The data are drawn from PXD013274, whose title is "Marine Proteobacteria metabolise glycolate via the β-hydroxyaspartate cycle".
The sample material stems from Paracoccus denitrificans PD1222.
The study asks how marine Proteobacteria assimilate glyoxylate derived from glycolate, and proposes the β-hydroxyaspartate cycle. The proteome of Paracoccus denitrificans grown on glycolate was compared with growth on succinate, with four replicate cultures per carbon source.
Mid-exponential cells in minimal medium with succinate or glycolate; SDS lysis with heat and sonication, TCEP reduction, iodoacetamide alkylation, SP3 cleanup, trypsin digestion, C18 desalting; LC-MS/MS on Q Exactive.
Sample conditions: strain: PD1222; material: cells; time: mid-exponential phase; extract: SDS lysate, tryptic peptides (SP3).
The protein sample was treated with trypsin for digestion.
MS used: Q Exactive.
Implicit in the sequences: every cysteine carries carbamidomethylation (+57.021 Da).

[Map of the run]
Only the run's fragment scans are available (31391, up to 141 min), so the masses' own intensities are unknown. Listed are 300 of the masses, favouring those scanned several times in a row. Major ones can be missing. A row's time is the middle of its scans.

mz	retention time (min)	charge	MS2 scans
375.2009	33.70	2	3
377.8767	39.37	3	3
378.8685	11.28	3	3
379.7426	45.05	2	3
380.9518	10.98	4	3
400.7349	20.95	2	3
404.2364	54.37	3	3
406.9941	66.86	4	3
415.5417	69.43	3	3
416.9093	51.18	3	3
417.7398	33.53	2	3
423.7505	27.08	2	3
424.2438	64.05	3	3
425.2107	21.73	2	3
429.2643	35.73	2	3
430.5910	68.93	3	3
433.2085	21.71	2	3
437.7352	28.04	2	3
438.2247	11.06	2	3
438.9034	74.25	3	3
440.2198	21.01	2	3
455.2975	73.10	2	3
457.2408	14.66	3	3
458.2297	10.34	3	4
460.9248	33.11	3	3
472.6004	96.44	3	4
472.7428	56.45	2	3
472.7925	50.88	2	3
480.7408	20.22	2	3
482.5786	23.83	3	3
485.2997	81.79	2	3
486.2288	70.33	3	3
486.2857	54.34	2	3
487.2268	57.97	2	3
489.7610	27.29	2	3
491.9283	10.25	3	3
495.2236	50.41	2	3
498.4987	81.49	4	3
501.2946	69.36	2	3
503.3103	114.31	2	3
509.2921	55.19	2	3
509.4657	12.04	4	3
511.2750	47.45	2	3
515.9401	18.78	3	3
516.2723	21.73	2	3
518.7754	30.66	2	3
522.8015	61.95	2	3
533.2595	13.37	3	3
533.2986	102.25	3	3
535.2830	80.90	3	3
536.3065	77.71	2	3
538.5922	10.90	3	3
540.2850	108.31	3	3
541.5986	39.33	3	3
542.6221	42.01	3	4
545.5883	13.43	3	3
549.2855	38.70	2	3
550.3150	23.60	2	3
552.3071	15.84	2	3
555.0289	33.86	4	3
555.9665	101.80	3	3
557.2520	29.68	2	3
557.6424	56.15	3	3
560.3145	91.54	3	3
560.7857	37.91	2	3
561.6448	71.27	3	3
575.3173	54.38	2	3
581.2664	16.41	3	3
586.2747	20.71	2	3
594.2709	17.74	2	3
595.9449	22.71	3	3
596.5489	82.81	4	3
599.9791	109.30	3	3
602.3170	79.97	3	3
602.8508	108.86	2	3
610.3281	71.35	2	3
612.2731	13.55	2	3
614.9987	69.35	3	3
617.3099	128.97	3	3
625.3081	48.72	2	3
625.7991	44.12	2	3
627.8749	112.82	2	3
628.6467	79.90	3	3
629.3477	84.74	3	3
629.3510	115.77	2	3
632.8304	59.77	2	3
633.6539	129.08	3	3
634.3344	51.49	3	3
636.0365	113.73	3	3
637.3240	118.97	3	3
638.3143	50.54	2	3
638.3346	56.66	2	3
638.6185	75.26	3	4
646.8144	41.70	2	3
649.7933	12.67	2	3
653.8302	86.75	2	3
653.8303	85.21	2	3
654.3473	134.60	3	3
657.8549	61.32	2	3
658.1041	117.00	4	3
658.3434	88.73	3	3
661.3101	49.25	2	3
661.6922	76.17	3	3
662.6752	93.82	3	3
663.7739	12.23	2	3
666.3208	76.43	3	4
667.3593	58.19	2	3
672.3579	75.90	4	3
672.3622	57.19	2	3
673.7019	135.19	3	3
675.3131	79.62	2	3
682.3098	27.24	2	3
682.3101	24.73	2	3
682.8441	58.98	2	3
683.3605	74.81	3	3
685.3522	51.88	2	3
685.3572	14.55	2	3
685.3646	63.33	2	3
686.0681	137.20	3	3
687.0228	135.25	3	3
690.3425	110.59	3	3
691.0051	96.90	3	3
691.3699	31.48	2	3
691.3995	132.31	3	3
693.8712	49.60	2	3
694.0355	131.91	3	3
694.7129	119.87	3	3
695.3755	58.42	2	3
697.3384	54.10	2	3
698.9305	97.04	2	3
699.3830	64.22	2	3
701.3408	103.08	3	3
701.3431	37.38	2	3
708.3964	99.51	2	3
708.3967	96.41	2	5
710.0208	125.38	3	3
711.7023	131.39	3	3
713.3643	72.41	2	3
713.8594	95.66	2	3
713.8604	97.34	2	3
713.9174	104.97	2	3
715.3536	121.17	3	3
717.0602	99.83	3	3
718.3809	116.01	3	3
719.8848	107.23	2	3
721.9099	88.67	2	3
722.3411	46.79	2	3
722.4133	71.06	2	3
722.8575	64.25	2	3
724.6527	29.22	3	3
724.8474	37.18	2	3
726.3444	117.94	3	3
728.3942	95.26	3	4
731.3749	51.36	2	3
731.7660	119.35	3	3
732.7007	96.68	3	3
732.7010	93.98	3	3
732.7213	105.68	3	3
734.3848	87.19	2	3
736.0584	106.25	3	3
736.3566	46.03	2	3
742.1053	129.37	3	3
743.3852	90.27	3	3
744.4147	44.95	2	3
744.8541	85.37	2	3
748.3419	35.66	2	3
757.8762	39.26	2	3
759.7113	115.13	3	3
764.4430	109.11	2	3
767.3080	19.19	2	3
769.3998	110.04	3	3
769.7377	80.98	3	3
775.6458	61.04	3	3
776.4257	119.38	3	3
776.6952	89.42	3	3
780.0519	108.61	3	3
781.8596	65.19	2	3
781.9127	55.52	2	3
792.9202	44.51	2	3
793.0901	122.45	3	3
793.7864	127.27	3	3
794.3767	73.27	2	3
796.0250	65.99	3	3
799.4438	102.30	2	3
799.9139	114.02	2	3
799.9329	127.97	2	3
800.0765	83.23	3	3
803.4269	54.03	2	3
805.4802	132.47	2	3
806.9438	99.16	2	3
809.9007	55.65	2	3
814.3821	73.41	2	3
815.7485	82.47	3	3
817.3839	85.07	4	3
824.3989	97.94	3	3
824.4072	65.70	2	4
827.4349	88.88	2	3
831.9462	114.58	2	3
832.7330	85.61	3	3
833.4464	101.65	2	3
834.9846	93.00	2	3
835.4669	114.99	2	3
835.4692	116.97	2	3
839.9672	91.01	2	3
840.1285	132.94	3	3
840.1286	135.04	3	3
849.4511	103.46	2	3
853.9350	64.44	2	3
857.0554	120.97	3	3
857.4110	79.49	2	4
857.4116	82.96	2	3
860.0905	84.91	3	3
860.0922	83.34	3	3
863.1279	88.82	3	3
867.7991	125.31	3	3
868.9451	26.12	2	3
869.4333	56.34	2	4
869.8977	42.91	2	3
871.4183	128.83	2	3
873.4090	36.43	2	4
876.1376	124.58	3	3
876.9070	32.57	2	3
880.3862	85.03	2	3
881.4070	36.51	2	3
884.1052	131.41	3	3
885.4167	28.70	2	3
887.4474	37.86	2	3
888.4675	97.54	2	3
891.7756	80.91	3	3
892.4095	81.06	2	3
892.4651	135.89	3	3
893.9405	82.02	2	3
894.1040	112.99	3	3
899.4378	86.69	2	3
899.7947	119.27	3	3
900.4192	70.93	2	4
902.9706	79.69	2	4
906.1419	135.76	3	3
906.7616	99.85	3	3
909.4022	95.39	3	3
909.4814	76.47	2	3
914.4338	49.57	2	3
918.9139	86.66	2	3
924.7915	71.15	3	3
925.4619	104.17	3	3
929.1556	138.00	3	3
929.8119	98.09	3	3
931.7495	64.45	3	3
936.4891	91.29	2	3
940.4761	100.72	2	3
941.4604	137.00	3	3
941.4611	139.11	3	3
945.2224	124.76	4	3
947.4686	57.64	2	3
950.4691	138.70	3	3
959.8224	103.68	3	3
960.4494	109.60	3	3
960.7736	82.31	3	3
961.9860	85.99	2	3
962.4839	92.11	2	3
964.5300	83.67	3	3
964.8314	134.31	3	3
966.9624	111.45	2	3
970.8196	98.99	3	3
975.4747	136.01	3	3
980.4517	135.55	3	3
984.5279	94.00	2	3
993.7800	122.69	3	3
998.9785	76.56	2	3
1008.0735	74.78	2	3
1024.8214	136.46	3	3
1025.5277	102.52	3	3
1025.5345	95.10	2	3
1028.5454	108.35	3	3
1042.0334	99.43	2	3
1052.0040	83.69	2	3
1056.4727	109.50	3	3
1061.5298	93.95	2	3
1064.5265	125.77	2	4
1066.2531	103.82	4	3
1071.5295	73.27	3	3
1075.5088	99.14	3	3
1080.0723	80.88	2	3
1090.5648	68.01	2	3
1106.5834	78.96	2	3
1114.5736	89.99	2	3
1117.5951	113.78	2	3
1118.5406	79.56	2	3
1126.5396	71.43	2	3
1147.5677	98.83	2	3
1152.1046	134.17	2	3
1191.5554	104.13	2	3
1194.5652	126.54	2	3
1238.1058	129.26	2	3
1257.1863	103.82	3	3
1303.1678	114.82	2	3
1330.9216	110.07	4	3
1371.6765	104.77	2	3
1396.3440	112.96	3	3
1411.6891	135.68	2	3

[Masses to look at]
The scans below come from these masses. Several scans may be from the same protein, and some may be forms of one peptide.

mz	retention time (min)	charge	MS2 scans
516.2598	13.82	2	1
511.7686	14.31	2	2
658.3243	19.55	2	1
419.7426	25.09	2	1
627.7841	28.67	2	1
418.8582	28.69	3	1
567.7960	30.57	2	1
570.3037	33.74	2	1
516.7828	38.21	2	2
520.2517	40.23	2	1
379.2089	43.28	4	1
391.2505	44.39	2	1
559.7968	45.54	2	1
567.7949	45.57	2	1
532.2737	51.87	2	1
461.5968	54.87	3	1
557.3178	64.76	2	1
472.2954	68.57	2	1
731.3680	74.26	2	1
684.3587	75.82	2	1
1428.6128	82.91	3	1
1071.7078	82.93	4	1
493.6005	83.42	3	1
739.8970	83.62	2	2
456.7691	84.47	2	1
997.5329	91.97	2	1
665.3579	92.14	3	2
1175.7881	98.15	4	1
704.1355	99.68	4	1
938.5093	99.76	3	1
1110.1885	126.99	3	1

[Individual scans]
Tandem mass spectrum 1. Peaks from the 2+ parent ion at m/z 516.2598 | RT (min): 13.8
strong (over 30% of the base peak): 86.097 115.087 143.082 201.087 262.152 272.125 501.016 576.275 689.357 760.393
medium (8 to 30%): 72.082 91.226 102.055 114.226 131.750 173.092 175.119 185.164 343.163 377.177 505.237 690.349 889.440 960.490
Marked peaks:
86.10	imm L/I
102.06	imm E
115.09	a2
143.08	b2
173.09	internal AE-CO
175.12	y1
201.09	internal AE
262.15	y2
272.13	b3
343.16	b4
377.18	y3
505.24	y4
576.28	y5
689.36	y6
760.39	y7
889.44	y8
Proposed peptides:
1. AAEALAQDSR, probability 99%
From: Single-stranded-DNA-specific exonuclease RecJ (Pden_1877, A1B378)

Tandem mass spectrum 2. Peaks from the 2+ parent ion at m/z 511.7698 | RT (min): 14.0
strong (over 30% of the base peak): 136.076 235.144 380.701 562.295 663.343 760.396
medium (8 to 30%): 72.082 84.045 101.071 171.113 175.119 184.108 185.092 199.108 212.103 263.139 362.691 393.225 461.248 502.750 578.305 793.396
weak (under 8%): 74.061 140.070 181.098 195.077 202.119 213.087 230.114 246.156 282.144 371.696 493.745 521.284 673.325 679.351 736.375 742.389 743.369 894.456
Marked peaks:
72.08	imm V
74.06	imm T
84.05	imm Q-NH3
101.07	imm Q
136.08	imm Y
171.11	internal PT-CO
175.12	y1
181.10	internal PT-H2O
199.11	internal PT
235.14	a2
263.14	b2
371.70	y7-H2O²⁺
380.70	y7²⁺
663.34	y6
742.39	y7-H2O
743.37	y7-NH3
760.40	y7
Proposed peptides:
1. YVPTTGQTR, probability 90%
From: L-aspartate-binding protein / L-glutamate-binding protein / L-glutamine-binding protein / L-asparagine-binding protein (Pden_0793, A1B061)
Probable co-eluting peptide: QTGGTGQFAR (2+, m/z 511.75): b2 230.11, y2 246.16, y3 393.23, y4 521.28, y5 578.31, y6 679.35, y7 736.38, y8 793.40

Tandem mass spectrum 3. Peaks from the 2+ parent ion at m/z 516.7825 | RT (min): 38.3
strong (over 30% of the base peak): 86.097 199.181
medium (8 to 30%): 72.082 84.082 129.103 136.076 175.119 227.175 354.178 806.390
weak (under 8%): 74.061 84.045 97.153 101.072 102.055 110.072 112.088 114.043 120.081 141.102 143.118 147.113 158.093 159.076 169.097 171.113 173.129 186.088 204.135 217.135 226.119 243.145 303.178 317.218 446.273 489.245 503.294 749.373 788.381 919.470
Marked peaks:
74.06	imm T
84.08	imm K-NH3
86.10	imm L/I
129.10	y1-H2O
143.12	internal LG-CO
147.11	y1
159.08	internal GT
171.11	internal LG
199.18	a2
204.14	y2
227.18	b2
317.22	y3
749.37	y7
788.38	y8-H2O
806.39	y8
919.47	y9
Proposed peptides:
1. LLGTTDDLGK, probability 99%
From: L-aspartate-binding protein / L-glutamate-binding protein / L-glutamine-binding protein / L-asparagine-binding protein (Pden_0793, A1B061)

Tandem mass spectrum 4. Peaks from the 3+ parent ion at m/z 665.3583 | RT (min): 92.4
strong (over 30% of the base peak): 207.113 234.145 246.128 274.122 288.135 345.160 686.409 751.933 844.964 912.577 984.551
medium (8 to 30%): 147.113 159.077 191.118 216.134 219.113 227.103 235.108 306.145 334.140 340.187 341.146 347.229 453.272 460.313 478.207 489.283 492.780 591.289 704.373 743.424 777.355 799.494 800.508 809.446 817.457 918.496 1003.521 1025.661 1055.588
Marked peaks:
147.11	y1
159.08	b2
191.12	internal FA-CO
207.11	internal SF-CO
216.13	y2-H2O
219.11	internal FA
227.10	internal PE
234.15	y2
235.11	internal SF
288.14	b3-H2O
306.15	b3
334.14	internal FAD
340.19	internal LPE
341.15	internal PEN
347.23	y3
453.27	internal ILPE
460.31	y4
478.21	internal PENH
591.29	internal PENHI
686.41	y6
704.37	internal PENHII
743.42	y13-NH3²⁺
751.93	y13²⁺
799.49	y7
809.45	y14²⁺
844.96	y15²⁺
912.58	y8
918.50	y16²⁺
1025.66	y9
Proposed peptides:
1. ASFADPENHIILPEIISK, probability 99%
From: L-aspartate-binding protein / L-glutamate-binding protein / L-glutamine-binding protein / L-asparagine-binding protein (Pden_0793, A1B061)

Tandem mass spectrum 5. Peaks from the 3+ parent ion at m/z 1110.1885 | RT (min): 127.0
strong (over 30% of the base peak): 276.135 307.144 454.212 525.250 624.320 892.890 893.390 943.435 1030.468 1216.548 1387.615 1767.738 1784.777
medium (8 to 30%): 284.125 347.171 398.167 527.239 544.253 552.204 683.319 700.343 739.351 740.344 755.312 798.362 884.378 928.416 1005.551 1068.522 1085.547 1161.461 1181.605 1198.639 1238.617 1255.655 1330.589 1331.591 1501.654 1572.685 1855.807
Marked peaks:
276.14	internal GFA
284.13	internal APD
307.14	y2
347.17	internal GFAA
398.17	internal PDAN
454.21	y3
525.25	y4
544.25	b5
624.32	y5
683.32	b7-NH3
700.34	b7
739.35	y6
884.38	y16-NH3²⁺
892.89	y16²⁺
893.39	y16²⁺ M+1
928.42	y17²⁺
943.44	y8
1030.47	y9
1068.52	b11-NH3
1085.55	b11
1181.61	b12-NH3
1198.64	b12
1216.55	y10
1238.62	b13-NH3
1255.66	b13
1330.59	y11
1331.59	y11 M+1
1387.62	y12
1501.65	y13
1572.69	y14
1767.74	y16-NH3
1784.78	y16
1855.81	y17
Proposed peptides:
1. GVLNCGVNTGLIGFAAPDANGNWSGFDVAFCK, probability 99%
From: L-aspartate-binding protein / L-glutamate-binding protein / L-glutamine-binding protein / L-asparagine-binding protein (Pden_0793, A1B061)

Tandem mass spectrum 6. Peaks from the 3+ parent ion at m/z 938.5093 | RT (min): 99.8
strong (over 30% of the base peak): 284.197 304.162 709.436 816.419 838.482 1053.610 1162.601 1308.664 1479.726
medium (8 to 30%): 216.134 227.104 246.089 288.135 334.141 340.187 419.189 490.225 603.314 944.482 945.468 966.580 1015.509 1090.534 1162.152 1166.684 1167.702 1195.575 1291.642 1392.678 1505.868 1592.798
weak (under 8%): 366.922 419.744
Against scan 4, the neutral mass is about 819.45 Da heavier. Moved by the same mass: scan 4's y1 to 966.58 (y9 here), y2 to 1053.61 (y10 here), y3 to 1166.68 (y11 here), y6 to 1505.87 (y14 here).
Marked peaks:
216.13	internal SK
227.10	internal PE
288.14	b3-H2O
334.14	internal FAD
340.19	internal LPE
419.74	y8²⁺
709.44	y7
838.48	y8
966.58	y9
1053.61	y10
1166.68	y11
1195.58	b11
1291.64	b12-NH3
1308.66	b12
1505.87	y14
Proposed peptides:
1. ASFADPENHIILPEIISKEPLGPAVR, probability 90%
From: L-aspartate-binding protein / L-glutamate-binding protein / L-glutamine-binding protein / L-asparagine-binding protein (Pden_0793, A1B061)

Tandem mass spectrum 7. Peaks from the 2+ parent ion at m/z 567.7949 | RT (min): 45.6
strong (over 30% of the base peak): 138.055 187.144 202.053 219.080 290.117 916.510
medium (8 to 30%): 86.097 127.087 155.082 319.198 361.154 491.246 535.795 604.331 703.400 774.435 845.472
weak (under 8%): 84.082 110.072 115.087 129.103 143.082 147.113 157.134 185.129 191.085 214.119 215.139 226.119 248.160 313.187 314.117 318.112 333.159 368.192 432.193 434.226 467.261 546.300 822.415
Marked peaks:
84.08	imm K-NH3
86.10	imm L/I
115.09	internal AA-CO
129.10	y1-H2O
143.08	internal AA
147.11	y1
155.08	b2-CH4SO
191.09	a2
214.12	internal AAA
219.08	b2
226.12	b3-CH4SO
248.16	y2
290.12	b3
313.19	internal AAAV
319.20	y3
333.16	a4
361.15	b4
368.19	b5-CH4SO
432.19	b5
434.23	y4
467.26	b6-CH4SO
491.25	y5
535.80	p-CH4SO²⁺
604.33	y6
703.40	y7
774.44	y8
845.47	y9
916.51	y10
Proposed peptides:
1. AM(+15.99)AAAVLGDATK, probability 99%
From: L-aspartate-binding protein / L-glutamate-binding protein / L-glutamine-binding protein / L-asparagine-binding protein (Pden_0793, A1B061)

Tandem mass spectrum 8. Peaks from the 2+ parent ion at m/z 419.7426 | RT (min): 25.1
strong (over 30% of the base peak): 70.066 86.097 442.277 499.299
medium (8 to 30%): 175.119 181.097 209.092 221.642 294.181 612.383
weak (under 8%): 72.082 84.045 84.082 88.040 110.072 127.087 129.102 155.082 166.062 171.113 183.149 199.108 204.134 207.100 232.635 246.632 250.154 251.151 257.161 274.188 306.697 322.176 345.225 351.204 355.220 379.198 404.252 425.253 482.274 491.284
Marked peaks:
70.07	imm P
72.08	imm V
84.05	imm E-H2O
86.10	imm L/I
127.09	internal GP-CO
155.08	internal GP
171.11	internal LG
175.12	y1
199.11	a2
209.09	b2-H2O
221.64	y4²⁺
250.15	y5²⁺
257.16	y2-NH3
274.19	y2
306.70	y6²⁺
322.18	b3-H2O
345.23	y3
355.22	y7²⁺
379.20	b4-H2O
425.25	y4-NH3
442.28	y4
482.27	y5-NH3
499.30	y5
612.38	y6
Proposed peptides:
1. EPLGPAVR, probability 99%
From: L-aspartate-binding protein / L-glutamate-binding protein / L-glutamine-binding protein / L-asparagine-binding protein (Pden_0793, A1B061)

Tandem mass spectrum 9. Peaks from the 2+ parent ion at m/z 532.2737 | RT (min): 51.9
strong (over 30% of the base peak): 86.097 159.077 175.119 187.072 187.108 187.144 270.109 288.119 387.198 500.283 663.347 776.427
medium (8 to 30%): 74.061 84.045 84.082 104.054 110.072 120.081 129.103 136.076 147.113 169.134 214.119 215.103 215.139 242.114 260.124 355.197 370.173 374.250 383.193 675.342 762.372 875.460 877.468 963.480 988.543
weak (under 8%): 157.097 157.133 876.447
Marked peaks:
74.06	imm T
86.10	imm L/I
136.08	imm Y
159.08	a2
175.12	y1
187.07	b2
187.14	internal TL-CO
215.14	internal TL
260.12	a3
270.11	b3-H2O
288.12	b3
370.17	y3-NH3
383.19	b4-H2O
387.20	y3
500.28	y4
663.35	y5
776.43	y6
Proposed peptides:
1. DATLYIPDR, probability 99%
From: Single-stranded-DNA-specific exonuclease RecJ (Pden_1877, A1B378)

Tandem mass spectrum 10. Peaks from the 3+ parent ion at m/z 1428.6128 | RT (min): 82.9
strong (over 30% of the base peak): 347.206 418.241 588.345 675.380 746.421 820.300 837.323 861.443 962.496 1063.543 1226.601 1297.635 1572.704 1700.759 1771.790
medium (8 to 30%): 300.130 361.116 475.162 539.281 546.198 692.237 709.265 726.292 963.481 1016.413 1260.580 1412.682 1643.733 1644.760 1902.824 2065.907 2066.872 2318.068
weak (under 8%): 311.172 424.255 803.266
Marked peaks:
300.13	b3
311.17	internal PVN
347.21	y3
361.12	internal NMD
418.24	y4
424.26	internal PVNI
475.16	internal NNMD
539.28	internal PVNID
546.20	b5
588.35	y6
675.38	y7
692.24	b6-NH3
709.27	b6
746.42	y8
820.30	b7-NH3
837.32	b7
861.44	y9
962.50	y10
1016.41	b9-NH3
1063.54	y11
1226.60	y12
1260.58	b11
1297.64	y13
1412.68	y14
1572.70	y15
1643.73	y16
1700.76	y17
1771.79	y18
1902.82	y19
2065.91	y20
Proposed peptides:
1. ANNMDYQPVNIDSNAEGEQQYMAGACDAYTTDASGLAATR, probability 99%
From: L-aspartate-binding protein / L-glutamate-binding protein / L-glutamine-binding protein / L-asparagine-binding protein (Pden_0793, A1B061)

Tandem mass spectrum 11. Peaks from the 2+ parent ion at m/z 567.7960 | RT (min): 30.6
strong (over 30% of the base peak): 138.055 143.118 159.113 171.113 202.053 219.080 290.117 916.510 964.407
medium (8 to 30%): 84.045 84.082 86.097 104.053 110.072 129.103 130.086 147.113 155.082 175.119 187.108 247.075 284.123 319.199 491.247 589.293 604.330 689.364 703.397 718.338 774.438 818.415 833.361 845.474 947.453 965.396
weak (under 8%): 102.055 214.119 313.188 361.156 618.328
The same precursor as scan 7, but 15 min earlier. The peaks in common include that scan's y1, y3, y5, y6, y7, y8, y9 and y10.
Marked peaks:
84.08	imm K-NH3
86.10	imm L/I
104.05	imm M
129.10	y1-H2O
130.09	y1-NH3
147.11	y1
155.08	b2-CH4SO
214.12	internal AAA
219.08	b2
290.12	b3
313.19	internal AAAV
319.20	y3
361.16	b4
491.25	y5
604.33	y6
703.40	y7
774.44	y8
845.47	y9
916.51	y10
Proposed peptides:
1. AM(+15.99)AAAVLGDATK, probability 99%
From: L-aspartate-binding protein / L-glutamate-binding protein / L-glutamine-binding protein / L-asparagine-binding protein (Pden_0793, A1B061)
Probable co-eluting peptide: AVMDEGDLER (2+, m/z 567.76): b2 171.11, y1 175.12, y5 589.29, y6 718.34, y7 833.36, y8 964.41

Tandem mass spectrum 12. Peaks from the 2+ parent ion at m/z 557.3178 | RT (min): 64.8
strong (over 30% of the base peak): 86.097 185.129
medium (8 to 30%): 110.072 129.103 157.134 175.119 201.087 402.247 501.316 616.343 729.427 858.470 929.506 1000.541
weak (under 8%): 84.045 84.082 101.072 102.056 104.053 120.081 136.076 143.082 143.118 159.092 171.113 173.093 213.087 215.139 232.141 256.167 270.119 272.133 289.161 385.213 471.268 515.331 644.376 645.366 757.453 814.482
Marked peaks:
84.05	imm E-H2O
86.10	imm L/I
102.06	imm E
143.08	internal AA
157.13	a2
173.09	internal AE-CO
175.12	y1
185.13	b2
201.09	internal AE
256.17	b3
272.13	y2-NH3
289.16	y2
385.21	b4
402.25	y3
501.32	y4
616.34	y5
729.43	y6
858.47	y7
929.51	y8
1000.54	y9
Proposed peptides:
1. LAAELDVLNR, probability 99%
From: Single-stranded-DNA-specific exonuclease RecJ (Pden_1877, A1B378)

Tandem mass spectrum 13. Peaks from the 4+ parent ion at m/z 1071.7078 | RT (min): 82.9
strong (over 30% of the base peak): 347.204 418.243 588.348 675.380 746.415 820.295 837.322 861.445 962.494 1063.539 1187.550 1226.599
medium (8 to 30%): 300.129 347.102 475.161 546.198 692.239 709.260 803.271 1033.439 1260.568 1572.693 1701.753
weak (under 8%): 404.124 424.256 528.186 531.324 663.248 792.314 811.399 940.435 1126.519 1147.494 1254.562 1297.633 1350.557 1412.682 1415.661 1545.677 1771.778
The same neutral mass as scan 10, in a different charge state and at about the same time. Shared peaks include scan 10's y9, y10, y11, y12, y13, y14, y15 and y18.
Marked peaks:
300.13	b3
347.10	internal ACD
347.20	y3
404.12	internal GACD
418.24	y4
424.26	internal PVNI
475.16	internal NNMD
528.19	b5-H2O
531.32	y5
546.20	b5
588.35	y6
675.38	y7
692.24	b6-NH3
709.26	b6
746.42	y8
820.30	b7-NH3
837.32	b7
861.45	y9
962.49	y10
1033.44	b9
1063.54	y11
1147.49	b10
1226.60	y12
1254.56	y24²⁺
1260.57	b11
1297.63	y13
1412.68	y14
1572.69	y15
1771.78	y18
Proposed peptides:
1. ANNMDYQPVNIDSNAEGEQQYMAGACDAYTTDASGLAATR, probability 99%
From: L-aspartate-binding protein / L-glutamate-binding protein / L-glutamine-binding protein / L-asparagine-binding protein (Pden_0793, A1B061)

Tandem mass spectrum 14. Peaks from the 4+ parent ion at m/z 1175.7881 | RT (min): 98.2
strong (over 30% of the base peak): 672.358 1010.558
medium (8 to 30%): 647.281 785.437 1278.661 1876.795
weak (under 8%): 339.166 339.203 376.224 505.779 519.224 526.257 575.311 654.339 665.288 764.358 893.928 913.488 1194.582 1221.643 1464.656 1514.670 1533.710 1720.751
Marked peaks:
339.17	b4
Proposed peptides:
1. (-17.03)-QGVAVEHVHM(+15.99)LDHQVPPGIYPDMRDHGWDRDDWPDGLWPK, probability 25%
2. (-17.03)-QGVAVEHVHMLDHQVPPGIYPDM(+15.99)RDHGWDRDDWPDGLWPK, probability 20%
3. GTYQSGAVAQNGIFNNASQHWNHAQFWEM(+15.99)MGPNPGAIPGELEK, probability 20%
From: Flavodoxin family protein (DI616_13575, A0A533I4L9), if the peptide is right

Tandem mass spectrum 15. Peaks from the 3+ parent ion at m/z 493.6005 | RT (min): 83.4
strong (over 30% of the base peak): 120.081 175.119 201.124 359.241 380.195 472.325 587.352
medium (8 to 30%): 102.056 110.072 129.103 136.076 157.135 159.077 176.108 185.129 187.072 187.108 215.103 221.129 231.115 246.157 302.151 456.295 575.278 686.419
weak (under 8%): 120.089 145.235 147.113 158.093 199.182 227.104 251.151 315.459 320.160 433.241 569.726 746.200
Marked peaks:
102.06	imm E
120.08	imm F
157.14	internal AL-CO
158.09	y1-NH3
159.08	internal GE-CO
175.12	y1
185.13	internal AL
187.07	internal GE
187.11	internal VD-CO
201.12	internal LS
215.10	internal VD
221.13	a2
231.12	b2-H2O
246.16	y2
302.15	b3-H2O
320.16	b3
359.24	y3
433.24	b4
472.33	y4
587.35	y5
686.42	y6
Proposed peptides:
1. FTALSSGEVDLLAR, probability 99%
From: L-aspartate-binding protein / L-glutamate-binding protein / L-glutamine-binding protein / L-asparagine-binding protein (Pden_0793, A1B061)

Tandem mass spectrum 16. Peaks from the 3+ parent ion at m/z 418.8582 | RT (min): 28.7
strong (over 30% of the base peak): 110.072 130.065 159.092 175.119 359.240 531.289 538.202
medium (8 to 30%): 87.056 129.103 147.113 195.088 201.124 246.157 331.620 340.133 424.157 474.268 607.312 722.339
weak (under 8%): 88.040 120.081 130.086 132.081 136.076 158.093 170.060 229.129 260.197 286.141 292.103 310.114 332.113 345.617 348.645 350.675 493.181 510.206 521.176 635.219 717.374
Marked peaks:
87.06	imm N
88.04	imm D
110.07	imm H
158.09	y1-NH3
159.09	imm W
175.12	y1
195.09	b2
229.13	y2-NH3
246.16	y2
286.14	internal GDI
292.10	b3-H2O
310.11	b3
350.68	y6-NH3²⁺
359.24	y3
424.16	b4
474.27	y4
510.21	a5
521.18	b5-NH3
531.29	y5
538.20	b5
717.37	y6
Proposed peptides:
1. HGDNNWGDIAR, probability 99%
From: L-aspartate-binding protein / L-glutamate-binding protein / L-glutamine-binding protein / L-asparagine-binding protein (Pden_0793, A1B061)

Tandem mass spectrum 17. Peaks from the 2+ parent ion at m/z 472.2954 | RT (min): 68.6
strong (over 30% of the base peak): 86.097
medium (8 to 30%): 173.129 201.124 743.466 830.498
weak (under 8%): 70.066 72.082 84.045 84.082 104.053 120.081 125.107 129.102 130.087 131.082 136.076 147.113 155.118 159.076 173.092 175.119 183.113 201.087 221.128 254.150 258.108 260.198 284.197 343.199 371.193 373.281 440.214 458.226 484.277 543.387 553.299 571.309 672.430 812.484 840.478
Marked peaks:
84.05	imm E-H2O
84.08	imm K-NH3
86.10	imm L/I
129.10	y1-H2O
130.09	y1-NH3
131.08	internal SA-CO
147.11	y1
159.08	internal SA
173.09	internal AE-CO
173.13	a2
183.11	b2-H2O
201.09	internal AE
201.12	b2
254.15	b3-H2O
258.11	internal AEG
260.20	y2
284.20	internal GLL
371.19	internal AEGL
373.28	y3
440.21	b5-H2O
458.23	b5
543.39	y5
553.30	b6-H2O
571.31	b6
672.43	y6
743.47	y7
812.48	y8-H2O
830.50	y8
Proposed peptides:
1. LSAEGLLLK, probability 99%
From: Single-stranded-DNA-specific exonuclease RecJ (Pden_1877, A1B378)

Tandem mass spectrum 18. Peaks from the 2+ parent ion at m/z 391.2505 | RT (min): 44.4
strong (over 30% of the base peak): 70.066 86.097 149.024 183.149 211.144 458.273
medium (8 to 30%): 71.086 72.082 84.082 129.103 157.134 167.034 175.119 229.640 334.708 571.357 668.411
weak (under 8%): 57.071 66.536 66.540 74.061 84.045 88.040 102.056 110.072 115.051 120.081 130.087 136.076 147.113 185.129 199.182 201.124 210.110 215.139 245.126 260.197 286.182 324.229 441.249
Marked peaks:
70.07	imm P
72.08	imm V
86.10	imm L/I
175.12	y1
183.15	a2
211.14	b2
229.64	y4²⁺
245.13	y2-NH3
286.18	y5²⁺
324.23	b3
334.71	y6²⁺
441.25	y4-NH3
458.27	y4
571.36	y5
668.41	y6
Proposed peptides:
1. LPLPVSR, probability 98%
From: Single-stranded-DNA-specific exonuclease RecJ (Pden_1877, A1B378)

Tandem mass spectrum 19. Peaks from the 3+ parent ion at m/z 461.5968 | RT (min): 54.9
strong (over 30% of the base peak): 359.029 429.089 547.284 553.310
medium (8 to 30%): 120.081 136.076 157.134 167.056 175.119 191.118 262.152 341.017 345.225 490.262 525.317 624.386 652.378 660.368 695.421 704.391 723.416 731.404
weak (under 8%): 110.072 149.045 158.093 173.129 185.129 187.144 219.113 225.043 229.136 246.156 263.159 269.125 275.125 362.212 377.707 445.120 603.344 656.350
Marked peaks:
158.09	y1-NH3
175.12	y1
246.16	y2
269.13	b2-NH3
345.23	y3
362.21	b7²⁺
525.32	a5
547.28	y5
553.31	b5
624.39	a6
652.38	b6
660.37	y6
695.42	a7
723.42	b7
731.40	y7
Proposed peptides:
1. ERPGLVALSDVAR, probability 99%
From: Single-stranded-DNA-specific exonuclease RecJ (Pden_1877, A1B378)

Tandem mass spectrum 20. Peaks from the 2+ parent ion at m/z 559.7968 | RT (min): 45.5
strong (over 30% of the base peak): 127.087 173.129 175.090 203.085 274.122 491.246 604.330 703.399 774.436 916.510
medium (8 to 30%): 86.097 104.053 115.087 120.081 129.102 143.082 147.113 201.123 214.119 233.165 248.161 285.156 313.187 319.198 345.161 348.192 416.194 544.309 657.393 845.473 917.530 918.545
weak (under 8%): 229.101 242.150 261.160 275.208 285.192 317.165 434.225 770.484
Against scan 7, the neutral mass is about 16.00 Da lighter. Recurring here: scan 7's y3, y4, y5, y6, y7, y8, y9 and y10. Moved by the same mass: that scan's b2 to 203.09, b3 to 274.12, b4 to 345.16, b5 to 416.19.
Marked peaks:
86.10	imm L/I
104.05	imm M
115.09	internal AA-CO
129.10	y1-H2O
143.08	internal AA
147.11	y1
175.09	a2
203.09	b2
214.12	internal AAA
242.15	internal AAV
248.16	y2
274.12	b3
313.19	internal AAAV
317.17	a4
319.20	y3
345.16	b4
416.19	b5
434.23	y4
491.25	y5
604.33	y6
703.40	y7
774.44	y8
845.47	y9
916.51	y10
Proposed peptides:
1. AMAAAVLGDATK, probability 99%
From: L-aspartate-binding protein / L-glutamate-binding protein / L-glutamine-binding protein / L-asparagine-binding protein (Pden_0793, A1B061)

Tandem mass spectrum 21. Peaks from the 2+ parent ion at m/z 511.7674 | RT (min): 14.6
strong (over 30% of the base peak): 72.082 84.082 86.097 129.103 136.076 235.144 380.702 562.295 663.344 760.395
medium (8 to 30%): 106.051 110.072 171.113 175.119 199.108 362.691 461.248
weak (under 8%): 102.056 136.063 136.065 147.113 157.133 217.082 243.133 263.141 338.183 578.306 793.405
Same precursor as scan 2. Shared peaks include that scan's b2, y1, y6, y7 and y7²⁺.
Marked peaks:
72.08	imm V
136.08	imm Y
171.11	internal PT-CO
175.12	y1
199.11	internal PT
235.14	a2
263.14	b2
380.70	y7²⁺
461.25	b4
562.30	b5
663.34	y6
760.40	y7
Proposed peptides:
1. YVPTTGQTR, probability 99%
From: L-aspartate-binding protein / L-glutamate-binding protein / L-glutamine-binding protein / L-asparagine-binding protein (Pden_0793, A1B061)

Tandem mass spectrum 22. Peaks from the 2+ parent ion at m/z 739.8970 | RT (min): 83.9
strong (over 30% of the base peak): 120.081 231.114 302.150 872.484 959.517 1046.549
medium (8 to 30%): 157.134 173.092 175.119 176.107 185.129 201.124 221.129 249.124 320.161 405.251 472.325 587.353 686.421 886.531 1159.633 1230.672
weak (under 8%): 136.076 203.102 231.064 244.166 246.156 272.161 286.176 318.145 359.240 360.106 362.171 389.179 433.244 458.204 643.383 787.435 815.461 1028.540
Same neutral mass as scan 15, in a different charge state and at about the same time. Recurring here: that scan's b3, b4, y1, y2, y3, y4, y5 and y6.
Marked peaks:
120.08	imm F
157.13	internal AL-CO
173.09	internal TA
175.12	y1
185.13	internal AL
201.12	internal LS
221.13	a2
231.11	b2-H2O
246.16	y2
249.12	b2
272.16	internal ALS
286.18	internal TAL
302.15	b3-H2O
320.16	b3
359.24	y3
405.25	a4
433.24	b4
472.33	y4
587.35	y5
686.42	y6
815.46	y7
872.48	y8
959.52	y9
1028.54	y10-H2O
1046.55	y10
1159.63	y11
1230.67	y12
Proposed peptides:
1. FTALSSGEVDLLAR, probability 99%
From: L-aspartate-binding protein / L-glutamate-binding protein / L-glutamine-binding protein / L-asparagine-binding protein (Pden_0793, A1B061)

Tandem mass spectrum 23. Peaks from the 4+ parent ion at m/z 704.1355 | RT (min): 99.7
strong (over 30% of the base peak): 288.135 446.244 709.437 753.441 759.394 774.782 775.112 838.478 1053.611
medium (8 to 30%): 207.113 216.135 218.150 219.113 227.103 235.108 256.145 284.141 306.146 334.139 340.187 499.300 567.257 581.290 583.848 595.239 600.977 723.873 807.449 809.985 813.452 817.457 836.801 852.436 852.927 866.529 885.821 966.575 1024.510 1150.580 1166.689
The same neutral mass as scan 6, at another charge and at about the same time. The peaks in common include that scan's y7, y8, y9, y10 and y11.
Marked peaks:
207.11	internal SF-CO
216.14	internal SK
219.11	internal FA
227.10	internal PE
235.11	internal SF
288.14	b3-H2O
306.15	b3
334.14	internal FAD
340.19	internal LPE
499.30	y5
583.85	y11²⁺
709.44	y7
753.44	y14²⁺
774.78	y21³⁺
775.11	y21³⁺ M+1
809.99	y15²⁺
836.80	y23³⁺
838.48	y8
866.53	y16²⁺
885.82	y24³⁺
966.58	y9
1053.61	y10
1166.69	y11
Proposed peptides:
1. ASFADPENHIILPEIISKEPLGPAVR, probability 90%
From: L-aspartate-binding protein / L-glutamate-binding protein / L-glutamine-binding protein / L-asparagine-binding protein (Pden_0793, A1B061)

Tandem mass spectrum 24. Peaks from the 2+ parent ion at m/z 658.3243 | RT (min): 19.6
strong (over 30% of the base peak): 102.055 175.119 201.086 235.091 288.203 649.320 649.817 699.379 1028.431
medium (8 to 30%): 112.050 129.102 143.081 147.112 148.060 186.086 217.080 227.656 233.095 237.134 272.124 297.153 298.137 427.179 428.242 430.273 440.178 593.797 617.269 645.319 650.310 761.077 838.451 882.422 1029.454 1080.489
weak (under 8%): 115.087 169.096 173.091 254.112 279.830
Marked peaks:
102.06	a1
173.09	internal AE-CO
175.12	y1
186.09	internal GAG
201.09	internal AE
233.10	a2
288.20	y2
428.24	y8²⁺
593.80	y11²⁺
617.27	b5
649.32	p-H2O²⁺
649.82	p-NH3²⁺
699.38	y7
838.45	y8-NH3
1028.43	b10
Proposed peptides:
1. EMAERPGAGELR, probability 90%
From: Single-stranded-DNA-specific exonuclease RecJ (Pden_1877, A1B378)

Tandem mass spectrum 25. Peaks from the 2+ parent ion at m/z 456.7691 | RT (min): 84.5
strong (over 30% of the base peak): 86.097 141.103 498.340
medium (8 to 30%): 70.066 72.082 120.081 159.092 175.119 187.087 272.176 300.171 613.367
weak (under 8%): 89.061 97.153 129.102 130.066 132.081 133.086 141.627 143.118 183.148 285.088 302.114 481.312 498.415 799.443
Marked peaks:
70.07	imm P
86.10	imm L/I
159.09	imm W
175.12	y1
272.18	a2
300.17	b2
302.11	internal WD
481.31	y4-NH3
498.34	y4
613.37	y5
799.44	y6
Proposed peptides:
1. LWDPLLR, probability 70%

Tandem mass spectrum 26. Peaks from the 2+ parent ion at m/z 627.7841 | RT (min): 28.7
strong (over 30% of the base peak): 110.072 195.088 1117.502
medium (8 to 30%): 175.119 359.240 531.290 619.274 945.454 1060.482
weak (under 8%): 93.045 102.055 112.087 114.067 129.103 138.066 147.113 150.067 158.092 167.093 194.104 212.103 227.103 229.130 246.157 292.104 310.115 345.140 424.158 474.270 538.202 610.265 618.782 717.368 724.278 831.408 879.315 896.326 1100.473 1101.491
The same neutral mass as scan 16, in a different charge state and at about the same time. The peaks in common include that scan's b4, b5, y1, y2, y3, y4, y5 and y6.
Marked peaks:
110.07	imm H
112.09	imm R-NH3
158.09	y1-NH3
167.09	a2
175.12	y1
195.09	b2
229.13	y2-NH3
246.16	y2
292.10	b3-H2O
310.12	b3
359.24	y3
424.16	b4
474.27	y4
531.29	y5
538.20	b5
618.78	p-H2O²⁺
619.27	p-NH3²⁺
717.37	y6
724.28	b6
831.41	y7
896.33	b8
945.45	y8
1060.48	y9
1100.47	y10-NH3
1117.50	y10
Proposed peptides:
1. HGDNNWGDIAR, probability 99%
From: L-aspartate-binding protein / L-glutamate-binding protein / L-glutamine-binding protein / L-asparagine-binding protein (Pden_0793, A1B061)

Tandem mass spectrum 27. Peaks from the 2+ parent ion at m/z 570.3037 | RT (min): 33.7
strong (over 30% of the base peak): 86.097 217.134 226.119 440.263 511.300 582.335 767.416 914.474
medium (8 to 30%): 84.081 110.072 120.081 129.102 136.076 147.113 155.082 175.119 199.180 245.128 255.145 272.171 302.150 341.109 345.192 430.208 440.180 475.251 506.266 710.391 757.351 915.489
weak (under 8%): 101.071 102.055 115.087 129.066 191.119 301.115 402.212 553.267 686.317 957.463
Marked peaks:
101.07	a2
120.08	imm F
129.07	b2
155.08	internal GP
175.12	y1
217.13	internal PF-CO
226.12	b3
245.13	internal PF
255.15	y2-NH3
272.17	y2
302.15	internal GPF
402.21	a5
430.21	b5
440.26	y4
506.27	y10²⁺
511.30	y5
582.34	y6
710.39	y7
767.42	y8
914.47	y9
Proposed peptides:
1. AGPFGQAAPAPR, probability 99%
From: Single-stranded-DNA-specific exonuclease RecJ (Pden_1877, A1B378)

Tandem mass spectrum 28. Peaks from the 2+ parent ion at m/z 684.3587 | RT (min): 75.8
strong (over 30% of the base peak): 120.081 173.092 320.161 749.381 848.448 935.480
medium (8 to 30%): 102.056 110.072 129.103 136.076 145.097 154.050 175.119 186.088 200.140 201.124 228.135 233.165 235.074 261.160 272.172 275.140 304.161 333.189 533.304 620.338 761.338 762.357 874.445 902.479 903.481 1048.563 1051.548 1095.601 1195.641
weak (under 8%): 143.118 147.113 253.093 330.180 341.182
Marked peaks:
102.06	imm E
120.08	imm F
145.10	a2
173.09	b2
175.12	y1
201.12	internal LS
233.17	internal FL-CO
261.16	internal FL
320.16	b3
333.19	y3
533.30	y5
620.34	y6
749.38	y7
848.45	y8
935.48	y9
1048.56	y10
1195.64	y11
Proposed peptides:
1. TAFLSVESSLTGR, probability 90%
From: Single-stranded-DNA-specific exonuclease RecJ (Pden_1877, A1B378)

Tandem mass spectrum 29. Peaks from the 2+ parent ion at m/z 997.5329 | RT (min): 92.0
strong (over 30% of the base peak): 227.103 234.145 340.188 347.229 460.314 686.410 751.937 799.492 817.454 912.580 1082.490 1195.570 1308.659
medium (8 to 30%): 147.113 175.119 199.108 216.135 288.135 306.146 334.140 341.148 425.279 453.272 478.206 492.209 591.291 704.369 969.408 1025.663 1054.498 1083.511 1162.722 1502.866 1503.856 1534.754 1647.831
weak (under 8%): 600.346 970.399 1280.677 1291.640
The same neutral mass as scan 4, in a different charge state and at about the same time. The peaks in common include that scan's y2, y3, y4, y6, y7, y8, y9 and y13²⁺.
Marked peaks:
147.11	y1
199.11	internal PE-CO
216.14	y2-H2O
227.10	internal PE
234.15	y2
288.14	b3-H2O
306.15	b3
334.14	internal FAD
340.19	internal LPE
341.15	internal PEN
347.23	y3
453.27	internal ILPE
460.31	y4
478.21	internal PENH
492.21	b5
591.29	internal PENHI
686.41	y6
704.37	internal PENHII
751.94	y13²⁺
799.49	y7
912.58	y8
969.41	b9
1025.66	y9
1054.50	a10
1082.49	b10
1162.72	y10
1195.57	b11
1291.64	b12-NH3
1308.66	b12
1502.87	y13
1534.75	b14
1647.83	b15
Proposed peptides:
1. ASFADPENHIILPEIISK, probability 99%
From: L-aspartate-binding protein / L-glutamate-binding protein / L-glutamine-binding protein / L-asparagine-binding protein (Pden_0793, A1B061)

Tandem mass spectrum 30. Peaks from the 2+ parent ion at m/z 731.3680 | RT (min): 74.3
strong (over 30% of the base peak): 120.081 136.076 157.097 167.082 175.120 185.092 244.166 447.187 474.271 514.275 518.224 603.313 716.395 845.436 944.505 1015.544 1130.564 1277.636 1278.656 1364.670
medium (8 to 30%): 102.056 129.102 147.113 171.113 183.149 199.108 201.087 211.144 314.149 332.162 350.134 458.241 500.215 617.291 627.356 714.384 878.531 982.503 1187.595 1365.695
Marked peaks:
102.06	imm E
120.08	imm F
157.10	a2
167.08	b2-H2O
171.11	internal AV
175.12	y1
185.09	b2
314.15	b3-H2O
332.16	b3
350.13	internal SFD
447.19	b4
474.27	y4
500.22	b5-H2O
518.22	b5
603.31	y5
617.29	b6
716.40	y6
845.44	y7
944.51	y8
1015.54	y9
1130.56	y10
1277.64	y11
1364.67	y12
Proposed peptides:
1. PSFDAVEIEGIER, probability 90%

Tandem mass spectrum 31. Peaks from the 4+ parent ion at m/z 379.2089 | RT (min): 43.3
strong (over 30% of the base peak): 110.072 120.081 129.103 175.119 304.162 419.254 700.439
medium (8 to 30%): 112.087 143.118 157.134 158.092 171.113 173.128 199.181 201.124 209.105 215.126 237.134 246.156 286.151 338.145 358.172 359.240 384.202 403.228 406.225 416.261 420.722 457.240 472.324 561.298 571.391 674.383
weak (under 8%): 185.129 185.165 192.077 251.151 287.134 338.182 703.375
Marked peaks: nothing assigned
Proposed peptides: no reliable match

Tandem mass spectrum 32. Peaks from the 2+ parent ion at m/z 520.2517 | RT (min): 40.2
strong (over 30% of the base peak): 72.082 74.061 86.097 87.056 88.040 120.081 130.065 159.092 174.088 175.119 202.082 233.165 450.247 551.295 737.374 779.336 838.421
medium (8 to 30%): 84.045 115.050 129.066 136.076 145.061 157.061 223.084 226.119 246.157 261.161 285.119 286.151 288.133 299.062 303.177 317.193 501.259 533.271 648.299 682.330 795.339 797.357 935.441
Marked peaks:
74.06	imm T
84.05	imm Q-NH3
87.06	a1
120.08	imm F
159.09	imm W
174.09	a2
175.12	y1
202.08	b2
285.12	b3-H2O
286.15	y2-NH3
288.13	internal TW
303.18	y2
450.25	y3
551.30	y4
737.37	y5
838.42	y6
Proposed peptides:
1. NSTWTFQR, probability 99%
From: L-aspartate-binding protein / L-glutamate-binding protein / L-glutamine-binding protein / L-asparagine-binding protein (Pden_0793, A1B061)

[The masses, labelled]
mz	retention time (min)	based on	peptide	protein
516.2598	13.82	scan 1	AAEALAQDSR	Single-stranded-DNA-specific exonuclease RecJ (A1B378)
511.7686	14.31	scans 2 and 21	YVPTTGQTR	L-aspartate-binding protein / L-glutamate-binding protein / L-glutamine-binding protein / L-asparagine-binding protein (A1B061)
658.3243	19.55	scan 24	EMAERPGAGELR	Single-stranded-DNA-specific exonuclease RecJ (A1B378)
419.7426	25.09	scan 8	EPLGPAVR	L-aspartate-binding protein / L-glutamate-binding protein / L-glutamine-binding protein / L-asparagine-binding protein (A1B061)
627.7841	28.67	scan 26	HGDNNWGDIAR	L-aspartate-binding protein / L-glutamate-binding protein / L-glutamine-binding protein / L-asparagine-binding protein (A1B061)
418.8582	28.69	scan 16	HGDNNWGDIAR	L-aspartate-binding protein / L-glutamate-binding protein / L-glutamine-binding protein / L-asparagine-binding protein (A1B061)
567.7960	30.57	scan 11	AM(+15.99)AAAVLGDATK	L-aspartate-binding protein / L-glutamate-binding protein / L-glutamine-binding protein / L-asparagine-binding protein (A1B061)
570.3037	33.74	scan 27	AGPFGQAAPAPR	Single-stranded-DNA-specific exonuclease RecJ (A1B378)
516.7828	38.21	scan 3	LLGTTDDLGK	L-aspartate-binding protein / L-glutamate-binding protein / L-glutamine-binding protein / L-asparagine-binding protein (A1B061)
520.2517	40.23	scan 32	NSTWTFQR	L-aspartate-binding protein / L-glutamate-binding protein / L-glutamine-binding protein / L-asparagine-binding protein (A1B061)
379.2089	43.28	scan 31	unassigned	-
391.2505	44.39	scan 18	LPLPVSR	Single-stranded-DNA-specific exonuclease RecJ (A1B378)
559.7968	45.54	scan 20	AMAAAVLGDATK	L-aspartate-binding protein / L-glutamate-binding protein / L-glutamine-binding protein / L-asparagine-binding protein (A1B061)
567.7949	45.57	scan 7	AM(+15.99)AAAVLGDATK	L-aspartate-binding protein / L-glutamate-binding protein / L-glutamine-binding protein / L-asparagine-binding protein (A1B061)
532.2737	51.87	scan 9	DATLYIPDR	Single-stranded-DNA-specific exonuclease RecJ (A1B378)
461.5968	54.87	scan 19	ERPGLVALSDVAR	Single-stranded-DNA-specific exonuclease RecJ (A1B378)
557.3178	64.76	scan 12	LAAELDVLNR	Single-stranded-DNA-specific exonuclease RecJ (A1B378)
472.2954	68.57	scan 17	LSAEGLLLK	Single-stranded-DNA-specific exonuclease RecJ (A1B378)
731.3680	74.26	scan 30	PSFDAVEIEGIER	-
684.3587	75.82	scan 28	TAFLSVESSLTGR	Single-stranded-DNA-specific exonuclease RecJ (A1B378)
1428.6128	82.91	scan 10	ANNMDYQPVNIDSNAEGEQQYMAGACDAYTTDASGLAATR	L-aspartate-binding protein / L-glutamate-binding protein / L-glutamine-binding protein / L-asparagine-binding protein (A1B061)
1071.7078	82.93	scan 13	ANNMDYQPVNIDSNAEGEQQYMAGACDAYTTDASGLAATR	L-aspartate-binding protein / L-glutamate-binding protein / L-glutamine-binding protein / L-asparagine-binding protein (A1B061)
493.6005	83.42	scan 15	FTALSSGEVDLLAR	L-aspartate-binding protein / L-glutamate-binding protein / L-glutamine-binding protein / L-asparagine-binding protein (A1B061)
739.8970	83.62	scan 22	FTALSSGEVDLLAR	L-aspartate-binding protein / L-glutamate-binding protein / L-glutamine-binding protein / L-asparagine-binding protein (A1B061)
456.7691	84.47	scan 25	LWDPLLR (uncertain)	-
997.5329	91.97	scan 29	ASFADPENHIILPEIISK	L-aspartate-binding protein / L-glutamate-binding protein / L-glutamine-binding protein / L-asparagine-binding protein (A1B061)
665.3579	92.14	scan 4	ASFADPENHIILPEIISK	L-aspartate-binding protein / L-glutamate-binding protein / L-glutamine-binding protein / L-asparagine-binding protein (A1B061)
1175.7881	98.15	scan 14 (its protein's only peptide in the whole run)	(-17.03)-QGVAVEHVHM(+15.99)LDHQVPPGIYPDMRDHGWDRDDWPDGLWPK (only a guess)	Flavodoxin family protein (A0A533I4L9), if the peptide is right (rests on one peptide)
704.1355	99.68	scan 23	ASFADPENHIILPEIISKEPLGPAVR	L-aspartate-binding protein / L-glutamate-binding protein / L-glutamine-binding protein / L-asparagine-binding protein (A1B061)
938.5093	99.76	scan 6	ASFADPENHIILPEIISKEPLGPAVR	L-aspartate-binding protein / L-glutamate-binding protein / L-glutamine-binding protein / L-asparagine-binding protein (A1B061)
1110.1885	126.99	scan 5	GVLNCGVNTGLIGFAAPDANGNWSGFDVAFCK	L-aspartate-binding protein / L-glutamate-binding protein / L-glutamine-binding protein / L-asparagine-binding protein (A1B061)

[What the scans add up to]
- Scans 1, 9, 12, 17, 18, 19, 24, 27 and 28: 9 peptides of Single-stranded-DNA-specific exonuclease RecJ (Pden_1877, A1B378). These scans cover residues 2-14, 26-42, 119-127, 266-278, 323-332, 415-423, 454-465 and 486-497 of its 580 residues.
- Scans 2, 3, 4, 5, 6, 7, 8, 10, 11, 13, 15, 16, 20, 21, 22, 23, 26, 29 and 32: 11 peptides of L-aspartate-binding protein / L-glutamate-binding protein / L-glutamine-binding protein / L-asparagine-binding protein (Pden_0793, A1B061). These scans cover residues 35-78, 81-111, 167-243 and 277-286 of its 341 residues.